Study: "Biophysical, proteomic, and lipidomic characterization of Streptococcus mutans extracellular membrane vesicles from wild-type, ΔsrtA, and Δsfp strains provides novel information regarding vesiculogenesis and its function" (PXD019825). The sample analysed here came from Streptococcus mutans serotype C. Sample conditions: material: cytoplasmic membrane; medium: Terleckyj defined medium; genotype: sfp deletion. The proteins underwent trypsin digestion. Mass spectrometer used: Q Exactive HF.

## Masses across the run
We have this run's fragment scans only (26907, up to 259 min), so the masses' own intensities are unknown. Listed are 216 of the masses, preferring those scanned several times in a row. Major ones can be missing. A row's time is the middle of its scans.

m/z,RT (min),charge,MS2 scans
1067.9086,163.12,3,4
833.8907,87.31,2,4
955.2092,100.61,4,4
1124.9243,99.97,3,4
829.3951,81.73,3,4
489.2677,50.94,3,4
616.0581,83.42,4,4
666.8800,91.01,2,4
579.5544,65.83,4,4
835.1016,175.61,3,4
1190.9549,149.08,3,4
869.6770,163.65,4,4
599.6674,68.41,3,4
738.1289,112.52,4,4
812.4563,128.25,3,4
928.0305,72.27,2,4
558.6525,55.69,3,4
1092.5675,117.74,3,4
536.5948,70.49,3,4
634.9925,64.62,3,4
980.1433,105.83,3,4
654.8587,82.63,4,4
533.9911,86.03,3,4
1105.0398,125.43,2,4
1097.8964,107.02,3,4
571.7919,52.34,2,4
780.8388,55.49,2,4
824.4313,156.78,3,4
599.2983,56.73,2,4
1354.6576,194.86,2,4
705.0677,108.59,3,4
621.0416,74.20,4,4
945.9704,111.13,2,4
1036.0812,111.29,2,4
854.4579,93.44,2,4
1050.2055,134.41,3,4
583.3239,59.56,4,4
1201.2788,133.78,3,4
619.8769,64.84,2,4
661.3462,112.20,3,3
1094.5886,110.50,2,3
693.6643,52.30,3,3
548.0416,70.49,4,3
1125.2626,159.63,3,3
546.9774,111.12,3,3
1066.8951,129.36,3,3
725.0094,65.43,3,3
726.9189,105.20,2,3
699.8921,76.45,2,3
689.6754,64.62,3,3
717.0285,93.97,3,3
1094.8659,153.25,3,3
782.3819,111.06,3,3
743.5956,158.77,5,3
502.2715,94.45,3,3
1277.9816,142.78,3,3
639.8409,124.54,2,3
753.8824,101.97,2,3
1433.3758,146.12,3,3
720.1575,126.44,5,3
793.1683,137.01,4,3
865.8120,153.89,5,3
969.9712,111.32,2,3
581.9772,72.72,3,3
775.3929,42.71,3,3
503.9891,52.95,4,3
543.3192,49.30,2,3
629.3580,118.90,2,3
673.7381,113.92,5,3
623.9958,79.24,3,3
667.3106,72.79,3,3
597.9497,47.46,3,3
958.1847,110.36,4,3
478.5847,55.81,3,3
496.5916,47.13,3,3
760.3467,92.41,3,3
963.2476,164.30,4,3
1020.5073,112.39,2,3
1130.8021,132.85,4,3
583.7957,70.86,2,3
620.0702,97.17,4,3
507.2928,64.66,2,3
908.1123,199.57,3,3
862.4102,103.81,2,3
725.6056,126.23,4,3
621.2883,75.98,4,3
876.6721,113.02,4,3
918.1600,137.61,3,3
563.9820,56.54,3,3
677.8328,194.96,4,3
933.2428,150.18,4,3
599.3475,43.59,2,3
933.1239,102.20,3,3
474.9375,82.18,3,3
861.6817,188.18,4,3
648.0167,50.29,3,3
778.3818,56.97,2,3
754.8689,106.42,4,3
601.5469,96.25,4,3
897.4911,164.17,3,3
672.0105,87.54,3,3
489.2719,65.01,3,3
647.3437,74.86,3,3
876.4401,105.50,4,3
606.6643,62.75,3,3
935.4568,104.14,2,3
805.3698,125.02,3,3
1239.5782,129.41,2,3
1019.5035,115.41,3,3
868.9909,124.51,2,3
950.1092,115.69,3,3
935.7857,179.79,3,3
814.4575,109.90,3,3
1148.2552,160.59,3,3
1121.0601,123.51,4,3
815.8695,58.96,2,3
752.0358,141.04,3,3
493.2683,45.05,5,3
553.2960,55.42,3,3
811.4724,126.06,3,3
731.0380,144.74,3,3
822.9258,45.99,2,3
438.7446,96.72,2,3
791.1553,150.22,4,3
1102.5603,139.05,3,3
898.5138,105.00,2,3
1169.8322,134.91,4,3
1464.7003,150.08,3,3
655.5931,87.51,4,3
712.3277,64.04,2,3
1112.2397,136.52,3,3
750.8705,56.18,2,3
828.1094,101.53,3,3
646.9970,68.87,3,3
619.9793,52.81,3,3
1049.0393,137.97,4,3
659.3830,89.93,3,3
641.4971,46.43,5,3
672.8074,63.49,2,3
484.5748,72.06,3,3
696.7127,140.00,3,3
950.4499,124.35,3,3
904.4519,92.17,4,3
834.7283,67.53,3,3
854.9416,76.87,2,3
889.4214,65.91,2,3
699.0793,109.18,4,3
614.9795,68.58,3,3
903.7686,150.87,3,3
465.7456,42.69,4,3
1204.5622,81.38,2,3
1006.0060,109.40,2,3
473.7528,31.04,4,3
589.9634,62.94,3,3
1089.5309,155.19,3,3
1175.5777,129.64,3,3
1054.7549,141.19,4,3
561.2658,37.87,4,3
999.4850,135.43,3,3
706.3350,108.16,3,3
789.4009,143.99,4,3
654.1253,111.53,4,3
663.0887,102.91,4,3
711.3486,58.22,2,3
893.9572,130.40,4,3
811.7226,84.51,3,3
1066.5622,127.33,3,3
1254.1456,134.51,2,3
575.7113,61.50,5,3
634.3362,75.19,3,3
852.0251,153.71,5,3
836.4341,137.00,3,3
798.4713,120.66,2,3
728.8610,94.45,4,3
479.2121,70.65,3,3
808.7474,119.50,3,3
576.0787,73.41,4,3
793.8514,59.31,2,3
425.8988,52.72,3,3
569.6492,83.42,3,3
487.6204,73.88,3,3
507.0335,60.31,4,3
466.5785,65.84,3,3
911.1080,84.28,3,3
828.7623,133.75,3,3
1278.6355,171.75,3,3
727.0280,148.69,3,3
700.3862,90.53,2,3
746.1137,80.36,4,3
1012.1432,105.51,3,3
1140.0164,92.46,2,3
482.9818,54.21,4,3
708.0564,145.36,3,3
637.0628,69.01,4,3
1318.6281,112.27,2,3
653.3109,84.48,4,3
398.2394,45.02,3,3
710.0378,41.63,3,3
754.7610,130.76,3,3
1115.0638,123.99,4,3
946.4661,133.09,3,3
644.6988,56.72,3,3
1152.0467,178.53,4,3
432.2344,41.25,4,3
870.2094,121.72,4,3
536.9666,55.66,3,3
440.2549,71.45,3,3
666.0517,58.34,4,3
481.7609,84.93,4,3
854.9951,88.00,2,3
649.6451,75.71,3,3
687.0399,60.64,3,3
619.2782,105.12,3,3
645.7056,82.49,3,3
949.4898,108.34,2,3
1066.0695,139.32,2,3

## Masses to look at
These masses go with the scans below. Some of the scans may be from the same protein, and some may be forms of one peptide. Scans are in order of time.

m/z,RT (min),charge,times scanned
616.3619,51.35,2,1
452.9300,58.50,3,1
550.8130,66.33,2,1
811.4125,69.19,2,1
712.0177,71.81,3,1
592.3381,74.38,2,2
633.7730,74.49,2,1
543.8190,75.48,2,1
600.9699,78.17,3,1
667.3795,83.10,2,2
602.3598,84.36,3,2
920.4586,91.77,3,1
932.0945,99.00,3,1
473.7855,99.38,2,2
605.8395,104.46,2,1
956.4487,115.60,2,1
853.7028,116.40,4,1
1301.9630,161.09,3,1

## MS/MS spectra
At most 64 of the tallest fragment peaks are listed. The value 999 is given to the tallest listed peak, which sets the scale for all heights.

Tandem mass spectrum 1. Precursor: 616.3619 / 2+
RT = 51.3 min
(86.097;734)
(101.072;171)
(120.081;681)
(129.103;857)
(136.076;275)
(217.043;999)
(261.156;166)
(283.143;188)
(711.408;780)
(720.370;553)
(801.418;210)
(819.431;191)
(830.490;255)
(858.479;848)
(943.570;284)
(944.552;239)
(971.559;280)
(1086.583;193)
Likeliest peptide: RIQELAFLNK
Reliability: 90%
Other possibilities: none in contention
From: DNA gyrase subunit B (gyrB, A0AAX1K3A2)
Ion assignments:
y1-H2O: 129.10
b7: 858.48
b6: 711.41
immonium L/I: 86.10
immonium F: 120.08
a8: 943.57
b8: 971.56
a7: 830.49
immonium Q: 101.07
y2: 261.16

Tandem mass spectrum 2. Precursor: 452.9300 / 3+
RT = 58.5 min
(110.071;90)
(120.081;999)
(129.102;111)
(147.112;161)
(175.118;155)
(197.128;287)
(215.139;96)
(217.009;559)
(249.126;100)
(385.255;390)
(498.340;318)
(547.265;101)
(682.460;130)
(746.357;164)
Likeliest peptide: NREFQAILPIR
Reliability: 99%
Other possibilities: none in contention
From: DNA gyrase subunit B (gyrB, A0AAX1K3A2)
Ion assignments:
immonium F: 120.08
y3: 385.26
y4: 498.34
b6: 746.36
y1: 175.12
y6: 682.46
b4: 547.27

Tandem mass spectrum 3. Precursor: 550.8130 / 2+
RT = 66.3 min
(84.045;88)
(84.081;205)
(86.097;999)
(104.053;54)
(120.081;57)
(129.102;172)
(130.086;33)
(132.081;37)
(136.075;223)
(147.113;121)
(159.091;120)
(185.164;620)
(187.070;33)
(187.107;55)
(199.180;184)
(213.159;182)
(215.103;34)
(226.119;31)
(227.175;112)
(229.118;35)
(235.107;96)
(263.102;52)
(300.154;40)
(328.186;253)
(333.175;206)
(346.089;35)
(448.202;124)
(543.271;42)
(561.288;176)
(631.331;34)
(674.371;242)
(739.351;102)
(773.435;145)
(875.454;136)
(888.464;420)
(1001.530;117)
Likeliest peptide: VLDVLLDGEK
Reliability: 99%
Other possibilities: none in contention
From: Dihydroorotase (pyrC, A0AAX1K3H1)
Ion assignments:
immonium L/I: 86.10
a2: 185.16
y8: 888.46
b3: 328.19
y6: 674.37
y3: 333.18
immonium K-NH3: 84.08
LL-CO internal: 199.18
b2: 213.16
y5: 561.29
y1-H2O: 129.10
y7: 773.44
y4: 448.20
y1: 147.11
LL internal: 227.18
immonium E-H2O: 84.05
DV-CO internal: 187.11
y5-H2O: 543.27
LD internal: 229.12
DV internal: 215.10
GE internal: 187.07
y1-NH3: 130.09

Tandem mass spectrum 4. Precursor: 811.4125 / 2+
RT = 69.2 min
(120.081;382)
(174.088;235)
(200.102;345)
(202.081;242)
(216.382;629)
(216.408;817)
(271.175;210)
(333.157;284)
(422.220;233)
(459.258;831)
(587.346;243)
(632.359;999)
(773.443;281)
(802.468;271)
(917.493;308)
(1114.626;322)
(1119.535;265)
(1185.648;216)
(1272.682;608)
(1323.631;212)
Likeliest peptide: AGAVGFSDDGIPLTSSK
Reliability: 90%
Other possibilities: none in contention
From: Dihydroorotase (pyrC, A0AAX1K3H1)
Ion assignments:
y6: 632.36
y9++: 459.26
immonium F: 120.08
b3: 200.10
y9: 917.49
y8: 802.47
y11: 1119.54
y4: 422.22
y13: 1323.63

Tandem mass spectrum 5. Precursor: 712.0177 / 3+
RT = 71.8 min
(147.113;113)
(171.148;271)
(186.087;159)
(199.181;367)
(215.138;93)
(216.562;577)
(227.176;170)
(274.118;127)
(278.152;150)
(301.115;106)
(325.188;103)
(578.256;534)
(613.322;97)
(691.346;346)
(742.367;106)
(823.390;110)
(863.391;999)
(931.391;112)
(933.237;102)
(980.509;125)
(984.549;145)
Likeliest peptide: IIAGTGTIGEDGSVGDIGGADMK
Reliability: 90%
Other possibilities: none in contention
From: PDZ domain-containing protein (IGS65_005330, A0AAX1K0X9)
Ion assignments:
y9: 863.39
y6: 578.26
a2: 199.18
y7: 691.35
b2: 227.18
GGA internal: 186.09
y2: 278.15
y1: 147.11
GGAD internal: 301.12
TI internal: 215.14

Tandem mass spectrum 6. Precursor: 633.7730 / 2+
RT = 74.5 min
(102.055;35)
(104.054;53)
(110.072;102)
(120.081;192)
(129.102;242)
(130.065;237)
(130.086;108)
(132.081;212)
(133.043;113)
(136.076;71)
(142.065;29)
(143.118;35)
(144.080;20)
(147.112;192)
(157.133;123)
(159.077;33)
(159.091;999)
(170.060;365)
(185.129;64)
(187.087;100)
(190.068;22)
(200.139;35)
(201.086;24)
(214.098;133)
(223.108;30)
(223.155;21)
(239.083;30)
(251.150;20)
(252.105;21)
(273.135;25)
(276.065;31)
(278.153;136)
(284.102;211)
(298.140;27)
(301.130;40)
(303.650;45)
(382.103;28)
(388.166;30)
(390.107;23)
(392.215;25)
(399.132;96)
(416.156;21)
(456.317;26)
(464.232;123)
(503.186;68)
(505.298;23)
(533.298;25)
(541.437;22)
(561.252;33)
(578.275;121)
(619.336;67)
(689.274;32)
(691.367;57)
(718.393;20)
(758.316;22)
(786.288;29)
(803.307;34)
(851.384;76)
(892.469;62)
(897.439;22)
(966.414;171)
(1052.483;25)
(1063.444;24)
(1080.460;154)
Likeliest peptide: WNDC[Carbamidomethyl]LNWMK
Reliability: 99%
Other possibilities: none in contention
From: Glycogen synthase (glgA, Q8CWX0)
Ion assignments:
immonium W: 159.09
y1-H2O: 129.10
b2-NH3: 284.10
y1: 147.11
y7: 966.41
y8: 1080.46
y2: 278.15
y3: 464.23
y4: 578.28
immonium C(cam): 133.04
y1-NH3: 130.09
b3-NH3: 399.13
y6: 851.38
immonium M: 104.05
b2: 301.13
b6: 803.31
y4-NH3: 561.25
b5: 689.27
DC[Carbamidomethyl] internal: 276.07
C[Carbamidomethyl]LN internal: 388.17
b6-NH3: 786.29
a2: 273.14
NDC[Carbamidomethyl] internal: 390.11
b3: 416.16
Likely co-fragmented peptide: ALAETDFVC[Carbamidomethyl]SSVNIGSTK, charge 3, m/z 633.65; its peaks: b2 185.13, y4 392.22, y5 505.30, y6 619.34, y9 892.47

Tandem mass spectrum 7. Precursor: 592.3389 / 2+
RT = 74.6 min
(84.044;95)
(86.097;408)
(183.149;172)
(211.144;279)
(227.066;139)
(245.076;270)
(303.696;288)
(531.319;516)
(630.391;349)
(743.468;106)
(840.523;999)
Likeliest peptide: EDVPLVGIVSR
Reliability: 99%
Other possibilities: none in contention
From: Glycogen synthase (glgA, Q8CWX0)
Ion assignments:
y8: 840.52
y5: 531.32
immonium L/I: 86.10
y6: 630.39
PL internal: 211.14
b2: 245.08
PL-CO internal: 183.15
b2-H2O: 227.07
y7: 743.47
immonium E-H2O: 84.04

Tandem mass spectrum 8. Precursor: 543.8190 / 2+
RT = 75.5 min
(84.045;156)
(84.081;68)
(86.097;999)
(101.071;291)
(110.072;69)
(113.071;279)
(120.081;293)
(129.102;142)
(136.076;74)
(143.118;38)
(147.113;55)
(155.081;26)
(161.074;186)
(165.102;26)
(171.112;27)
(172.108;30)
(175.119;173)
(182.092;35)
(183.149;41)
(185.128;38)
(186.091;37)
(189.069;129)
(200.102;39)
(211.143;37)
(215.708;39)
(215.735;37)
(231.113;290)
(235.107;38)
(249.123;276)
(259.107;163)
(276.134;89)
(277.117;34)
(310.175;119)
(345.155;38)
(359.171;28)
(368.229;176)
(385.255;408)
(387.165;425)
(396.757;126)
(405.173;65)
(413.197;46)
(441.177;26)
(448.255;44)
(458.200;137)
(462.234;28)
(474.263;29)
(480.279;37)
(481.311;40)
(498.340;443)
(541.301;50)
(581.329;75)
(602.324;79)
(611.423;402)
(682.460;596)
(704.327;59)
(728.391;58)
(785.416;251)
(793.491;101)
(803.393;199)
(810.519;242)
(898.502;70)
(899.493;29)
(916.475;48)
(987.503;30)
Compared with scan 2, the neutral mass is about 270.14 Da lighter. Recurring here: that scan's y1, y3, y4 and y6. Moved by the same mass: scan 2's b4 to 277.12 (b2 here).
Likeliest peptide: EFQAILPIR
Reliability: 99%
Other possibilities: none in contention
From: DNA gyrase subunit B (gyrB, A0AAX1K3A2)
Ion assignments:
immonium L/I: 86.10
y6: 682.46
y4: 498.34
b3-H2O: 387.17
y3: 385.26
y5: 611.42
immonium F: 120.08
immonium Q: 101.07
a2: 249.12
y7: 810.52
y3-NH3: 368.23
y1: 175.12
b2-H2O: 259.11
immonium E-H2O: 84.05
b4-H2O: 458.20
y7-NH3: 793.49
FQ internal: 276.13
b3: 405.17
LP-CO internal: 183.15
y4-NH3: 481.31
QA internal: 200.10
AI internal: 185.13
LP internal: 211.14
b2: 277.12
QA-CO internal: 172.11

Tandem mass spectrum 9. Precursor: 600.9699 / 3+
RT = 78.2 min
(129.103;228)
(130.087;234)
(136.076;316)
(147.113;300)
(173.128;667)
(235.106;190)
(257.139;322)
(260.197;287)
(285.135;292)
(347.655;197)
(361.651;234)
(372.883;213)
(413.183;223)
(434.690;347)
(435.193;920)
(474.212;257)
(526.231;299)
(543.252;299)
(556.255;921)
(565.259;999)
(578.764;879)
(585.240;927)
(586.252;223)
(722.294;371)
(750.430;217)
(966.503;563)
Likeliest peptide: HFDGQHLTDFETLLK
Reliability: 99%
Other possibilities: none in contention
From: Dihydroorotase (pyrC, A0AAX1K3H1)
Ion assignments:
b5: 585.24
y8: 966.50
b6: 722.29
a2: 257.14
y1: 147.11
b9++: 526.23
b2: 285.14
y2: 260.20
b6++: 361.65
y1-NH3: 130.09
y1-H2O: 129.10
y6: 750.43

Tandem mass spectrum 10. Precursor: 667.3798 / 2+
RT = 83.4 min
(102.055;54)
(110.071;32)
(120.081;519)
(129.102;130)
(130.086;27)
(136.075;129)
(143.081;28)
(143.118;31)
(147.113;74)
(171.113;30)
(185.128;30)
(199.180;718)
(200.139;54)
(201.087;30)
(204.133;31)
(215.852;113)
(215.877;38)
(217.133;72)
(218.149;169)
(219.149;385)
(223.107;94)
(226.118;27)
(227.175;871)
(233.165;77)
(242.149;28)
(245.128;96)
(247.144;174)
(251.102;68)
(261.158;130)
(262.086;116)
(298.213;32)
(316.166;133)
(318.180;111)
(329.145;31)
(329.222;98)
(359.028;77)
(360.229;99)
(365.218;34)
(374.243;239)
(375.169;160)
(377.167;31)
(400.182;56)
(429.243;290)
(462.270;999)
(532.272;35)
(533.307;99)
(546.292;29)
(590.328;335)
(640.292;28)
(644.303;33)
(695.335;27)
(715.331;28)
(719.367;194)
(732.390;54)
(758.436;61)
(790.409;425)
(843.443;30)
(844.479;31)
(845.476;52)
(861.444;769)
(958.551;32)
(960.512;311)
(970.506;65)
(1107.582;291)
Likeliest peptide: ILFVAAEGAPFAK
Reliability: 99%
Other possibilities: none in contention
From: Glycogen synthase (glgA, Q8CWX0)
Ion assignments:
y4: 462.27
b2: 227.18
y9: 861.44
a2: 199.18
immonium F: 120.08
y8: 790.41
FV-CO internal: 219.15
y6: 590.33
y10: 960.51
y11: 1107.58
b3: 374.24
y7: 719.37
FV internal: 247.14
y2: 218.15
APF internal: 316.17
y1-H2O: 129.10
LF internal: 261.16
FVA internal: 318.18
y5: 533.31
LFV internal: 360.23
PF internal: 245.13
LF-CO internal: 233.17
y1: 147.11
PF-CO internal: 217.13
immonium E: 102.06
y2-H2O: 200.14
y3: 365.22
VA-CO internal: 143.12
AAEG internal: 329.15
y9-H2O: 843.44
VA internal: 171.11
AE internal: 201.09
AA internal: 143.08
VAA internal: 242.15
y1-NH3: 130.09
GAP internal: 226.12

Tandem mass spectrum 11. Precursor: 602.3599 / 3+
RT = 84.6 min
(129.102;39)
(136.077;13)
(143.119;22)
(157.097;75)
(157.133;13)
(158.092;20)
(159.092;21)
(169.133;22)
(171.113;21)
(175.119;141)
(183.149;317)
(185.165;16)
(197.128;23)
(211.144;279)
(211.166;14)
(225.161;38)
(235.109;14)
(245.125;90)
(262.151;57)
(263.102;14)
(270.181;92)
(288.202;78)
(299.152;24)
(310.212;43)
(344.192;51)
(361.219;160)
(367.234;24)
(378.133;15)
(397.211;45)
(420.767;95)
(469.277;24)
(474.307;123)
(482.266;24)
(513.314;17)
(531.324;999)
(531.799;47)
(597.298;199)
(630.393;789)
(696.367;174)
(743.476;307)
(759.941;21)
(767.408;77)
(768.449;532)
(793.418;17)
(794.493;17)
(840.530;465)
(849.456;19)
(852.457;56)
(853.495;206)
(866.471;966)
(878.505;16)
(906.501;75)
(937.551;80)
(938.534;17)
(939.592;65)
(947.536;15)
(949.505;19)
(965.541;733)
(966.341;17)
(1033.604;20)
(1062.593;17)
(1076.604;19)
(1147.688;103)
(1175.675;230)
Relative to scan 7, the neutral mass is about 621.39 Da heavier. The peaks in common include scan 7's y5, y6, y7 and y8. Moved by the same mass: that scan's b2 to 866.47 (b8 here).
Likeliest peptide: VGLPVREDVPLVGIVSR
Reliability: 99%
Other possibilities: none in contention
From: Glycogen synthase (glgA, Q8CWX0)
Ion assignments:
y5: 531.32
b8: 866.47
y6: 630.39
b9: 965.54
y14++: 768.45
y8: 840.53
LP-CO internal: 183.15
y7: 743.48
LP internal: 211.14
b11: 1175.68
y16++: 853.50
PVRED internal: 597.30
PVREDV internal: 696.37
y3: 361.22
y1: 175.12
y4: 474.31
a11: 1147.69
y8++: 420.77
b3: 270.18
y2-NH3: 245.13
a9: 937.55
b2: 157.10
y9: 939.59
y2: 262.15
y3-NH3: 344.19
b10++: 531.80
LPV internal: 310.21
a2: 129.10
b4: 367.23
PV internal: 197.13
GL-CO internal: 143.12
PV-CO internal: 169.13
GL internal: 171.11
y14-NH3++: 759.94
y1-NH3: 158.09
b10: 1062.59
y5-H2O: 513.31
b9-H2O: 947.54

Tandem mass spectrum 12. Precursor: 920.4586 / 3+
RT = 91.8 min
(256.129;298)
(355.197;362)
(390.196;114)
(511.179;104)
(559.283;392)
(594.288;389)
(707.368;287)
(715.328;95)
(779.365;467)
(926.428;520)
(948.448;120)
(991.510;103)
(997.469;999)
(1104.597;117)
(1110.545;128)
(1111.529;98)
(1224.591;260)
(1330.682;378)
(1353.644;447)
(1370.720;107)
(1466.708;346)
Likeliest peptide: KNDTFISLHEEDPELNGILGFNEK
Reliability: 90%
Other possibilities: none in contention
From: Dihydroorotase (pyrC, A0AAX1K3H1)
Ion assignments:
y14-NH3++: 779.37
y5: 594.29
y12: 1330.68
y6: 707.37
y10: 1104.60
y3: 390.20
HEED internal: 511.18
y9: 991.51
b12++: 715.33
Likely co-fragmented peptide: TATVLENIAFGYPEASR, charge 2, m/z 919.97; its peaks: y5 559.28, y8 926.43, y9 997.47, y10 1110.55, y11 1224.59, y13 1466.71

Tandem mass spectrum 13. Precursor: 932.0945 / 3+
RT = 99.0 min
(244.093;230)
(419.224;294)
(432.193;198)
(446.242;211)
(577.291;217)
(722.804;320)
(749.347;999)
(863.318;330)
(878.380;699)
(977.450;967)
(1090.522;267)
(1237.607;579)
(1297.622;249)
Likeliest peptide: LADC[Carbamidomethyl]SSNDPIQNELFIVEGDSAGGSAK
Reliability: 90%
Other possibilities: none in contention
From: DNA gyrase subunit B (gyrB, A0AAX1K3A2)
Ion assignments:
y9: 749.35
y11: 977.45
y10: 878.38
y13: 1237.61
b8: 863.32
y5: 419.22
y12: 1090.52
NE internal: 244.09
y7: 577.29

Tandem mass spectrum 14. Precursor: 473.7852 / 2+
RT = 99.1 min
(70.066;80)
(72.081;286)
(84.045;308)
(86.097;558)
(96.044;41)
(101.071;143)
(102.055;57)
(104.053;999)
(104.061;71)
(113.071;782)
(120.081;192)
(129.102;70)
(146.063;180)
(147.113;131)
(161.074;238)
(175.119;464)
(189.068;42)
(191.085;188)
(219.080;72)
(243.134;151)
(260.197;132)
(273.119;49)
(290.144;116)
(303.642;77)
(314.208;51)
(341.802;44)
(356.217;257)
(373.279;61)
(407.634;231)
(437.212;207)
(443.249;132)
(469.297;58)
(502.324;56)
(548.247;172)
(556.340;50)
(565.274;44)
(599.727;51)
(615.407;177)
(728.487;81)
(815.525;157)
Likeliest peptide: MSILELLK
Reliability: 99%
Other possibilities: none in contention
From: Penicillin-binding protein PBP2A (pbp2a, A0AAX1K1Z5)
Ion assignments:
immonium M: 104.05
immonium L/I: 86.10
immonium E-H2O: 84.05
ILE internal: 356.22
a2: 191.09
y5: 615.41
y7: 815.53
y2: 260.20
SILE internal: 443.25
y1: 147.11
y6: 728.49
b2: 219.08
y1-H2O: 129.10
y3: 373.28
immonium E: 102.06
y4: 502.32
SIL internal: 314.21

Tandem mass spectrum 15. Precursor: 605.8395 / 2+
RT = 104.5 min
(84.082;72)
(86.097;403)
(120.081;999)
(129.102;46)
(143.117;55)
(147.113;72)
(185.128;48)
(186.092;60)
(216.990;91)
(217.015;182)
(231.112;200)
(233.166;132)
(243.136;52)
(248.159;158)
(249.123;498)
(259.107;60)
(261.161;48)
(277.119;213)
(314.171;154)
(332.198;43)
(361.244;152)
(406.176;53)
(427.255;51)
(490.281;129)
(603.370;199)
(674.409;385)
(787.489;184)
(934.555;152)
Likeliest peptide: EFFLALELTK
Reliability: 99%
Other possibilities: none in contention
From: Penicillin-binding protein PBP2A (pbp2a, A0AAX1K1Z5)
Ion assignments:
immonium F: 120.08
a2: 249.12
immonium L/I: 86.10
y6: 674.41
b2: 277.12
y5: 603.37
y7: 787.49
y2: 248.16
ALE internal: 314.17
y3: 361.24
y8: 934.56
FL-CO internal: 233.17
y4: 490.28
immonium K-NH3: 84.08
y1: 147.11
b2-H2O: 259.11
b3-H2O: 406.18
LALE internal: 427.26
FL internal: 261.16
LA internal: 185.13
y1-H2O: 129.10
FLA internal: 332.20

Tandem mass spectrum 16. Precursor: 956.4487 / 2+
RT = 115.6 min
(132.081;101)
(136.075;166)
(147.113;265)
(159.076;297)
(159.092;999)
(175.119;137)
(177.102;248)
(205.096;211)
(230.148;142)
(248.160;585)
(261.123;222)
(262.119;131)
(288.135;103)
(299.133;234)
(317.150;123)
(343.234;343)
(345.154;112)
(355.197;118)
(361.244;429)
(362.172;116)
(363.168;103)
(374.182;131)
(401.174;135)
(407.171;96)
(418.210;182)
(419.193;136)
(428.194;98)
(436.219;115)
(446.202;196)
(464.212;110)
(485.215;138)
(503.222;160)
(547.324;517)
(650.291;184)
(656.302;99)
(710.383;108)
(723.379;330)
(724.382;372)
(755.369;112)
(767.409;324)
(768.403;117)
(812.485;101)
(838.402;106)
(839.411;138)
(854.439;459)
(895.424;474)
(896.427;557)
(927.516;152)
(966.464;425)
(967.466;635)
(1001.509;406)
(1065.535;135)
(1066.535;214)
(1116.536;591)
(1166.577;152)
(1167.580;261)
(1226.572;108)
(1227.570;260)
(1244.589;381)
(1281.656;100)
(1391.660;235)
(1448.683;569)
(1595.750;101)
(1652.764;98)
Likeliest peptide: TGTGFGFQDFSGYWLTK
Reliability: 99%
Other possibilities: none in contention
From: Glycogen synthase (glgA, Q8CWX0)
Ion assignments:
immonium W: 159.09
y9: 1116.54
y2: 248.16
y12: 1448.68
y4: 547.32
y7: 854.44
y3: 361.24
y8: 1001.51
y10: 1244.59
y3-H2O: 343.23
y6: 767.41
b2: 159.08
y1: 147.11
y10-NH3: 1227.57
GF-CO internal: 177.10
y11: 1391.66
b4-H2O: 299.13
GF internal: 205.10
b5-H2O: 446.20
b7-H2O: 650.29
immonium Y: 136.08
b6-H2O: 503.22
y2-H2O: 230.15
GFG internal: 262.12
a5: 436.22
b5: 464.21
y10-H2O: 1226.57
y5: 710.38
GTGF internal: 363.17
y13: 1595.75
y14: 1652.76
GYW internal: 407.17

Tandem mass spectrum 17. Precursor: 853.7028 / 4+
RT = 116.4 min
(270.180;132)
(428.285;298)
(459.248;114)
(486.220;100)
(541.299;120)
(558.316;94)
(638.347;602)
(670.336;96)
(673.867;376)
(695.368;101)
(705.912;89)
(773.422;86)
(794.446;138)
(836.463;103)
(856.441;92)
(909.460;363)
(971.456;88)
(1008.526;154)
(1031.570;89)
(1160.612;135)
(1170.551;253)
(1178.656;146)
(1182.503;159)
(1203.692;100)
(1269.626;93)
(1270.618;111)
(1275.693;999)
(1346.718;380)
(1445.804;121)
Likeliest peptide: IAENIESVDAQVIDAEGLVVAPGLVDVHVHFR
Reliability: 99%
Other possibilities: none in contention
From: Dihydroorotase (pyrC, A0AAX1K3H1)
Ion assignments:
y11: 1275.69
y11++: 638.35
y12: 1346.72
y12++: 673.87
y7: 909.46
b11: 1170.55
y8: 1008.53
y10: 1178.66
y6: 794.45
y10-H2O: 1160.61
GLV internal: 270.18
y13: 1445.80
b5: 541.30
y3: 459.25
y5: 695.37
ENIE internal: 486.22
b6: 670.34
y4: 558.32
b12: 1269.63
b8: 856.44
b9: 971.46

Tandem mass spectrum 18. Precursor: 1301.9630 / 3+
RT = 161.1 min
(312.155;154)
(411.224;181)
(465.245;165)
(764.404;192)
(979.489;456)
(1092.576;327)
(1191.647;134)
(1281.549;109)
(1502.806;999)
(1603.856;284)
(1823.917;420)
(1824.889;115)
Likeliest peptide: TGTTETNFDSNLASDQWVIGYTPDVVISQWLGFNK
Reliability: 90%
Other possibilities: none in contention
From: Penicillin-binding protein PBP2A (pbp2a, A0AAX1K1Z5)
Ion assignments:
y13: 1502.81
y8: 979.49
y16: 1823.92
y9: 1092.58
y14: 1603.86
y6: 764.40
PDVV internal: 411.22
y4: 465.25
PDV internal: 312.16
y10: 1191.65
b12: 1281.55

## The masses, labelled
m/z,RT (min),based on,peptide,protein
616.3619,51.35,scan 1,RIQELAFLNK,gyrB
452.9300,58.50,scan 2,NREFQAILPIR,gyrB
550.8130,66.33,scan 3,VLDVLLDGEK,pyrC
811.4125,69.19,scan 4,AGAVGFSDDGIPLTSSK,pyrC
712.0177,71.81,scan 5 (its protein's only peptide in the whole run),IIAGTGTIGEDGSVGDIGGADMK,PDZ domain-containing protein (A0AAX1K0X9) (rests on one peptide)
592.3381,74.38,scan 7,EDVPLVGIVSR,glgA
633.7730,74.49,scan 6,WNDC[Carbamidomethyl]LNWMK,glgA
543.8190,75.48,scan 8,EFQAILPIR,gyrB
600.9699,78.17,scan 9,HFDGQHLTDFETLLK,pyrC
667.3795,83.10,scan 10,ILFVAAEGAPFAK,glgA
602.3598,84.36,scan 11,VGLPVREDVPLVGIVSR,glgA
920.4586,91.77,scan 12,KNDTFISLHEEDPELNGILGFNEK,pyrC
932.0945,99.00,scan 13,LADC[Carbamidomethyl]SSNDPIQNELFIVEGDSAGGSAK,gyrB
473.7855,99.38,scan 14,MSILELLK,pbp2a
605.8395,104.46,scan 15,EFFLALELTK,pbp2a
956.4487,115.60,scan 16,TGTGFGFQDFSGYWLTK,glgA
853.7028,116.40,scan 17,IAENIESVDAQVIDAEGLVVAPGLVDVHVHFR,pyrC
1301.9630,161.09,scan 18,TGTTETNFDSNLASDQWVIGYTPDVVISQWLGFNK,pbp2a

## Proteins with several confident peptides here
- Scans 1, 2, 8 and 13: 4 peptides of DNA gyrase subunit B (gyrB, A0AAX1K3A2). These scans cover residues 199-208, 418-444 and 448-458 of its 650 residues.
- Scans 3, 4, 9, 12 and 17: 5 peptides of Dihydroorotase (pyrC, A0AAX1K3H1). These scans cover residues 19-28, 32-63, 127-158 and 169-192 of its 422 residues.
- Scans 6, 7, 10, 11 and 16: 5 peptides of Glycogen synthase (glgA, Q8CWX0). These scans cover residues 3-15, 194-202, 285-301 and 415-431 of its 476 residues.
- Scans 14, 15 and 18: 3 peptides of Penicillin-binding protein PBP2A (pbp2a, A0AAX1K1Z5). These scans cover residues 1-8, 211-220 and 618-652 of its 758 residues.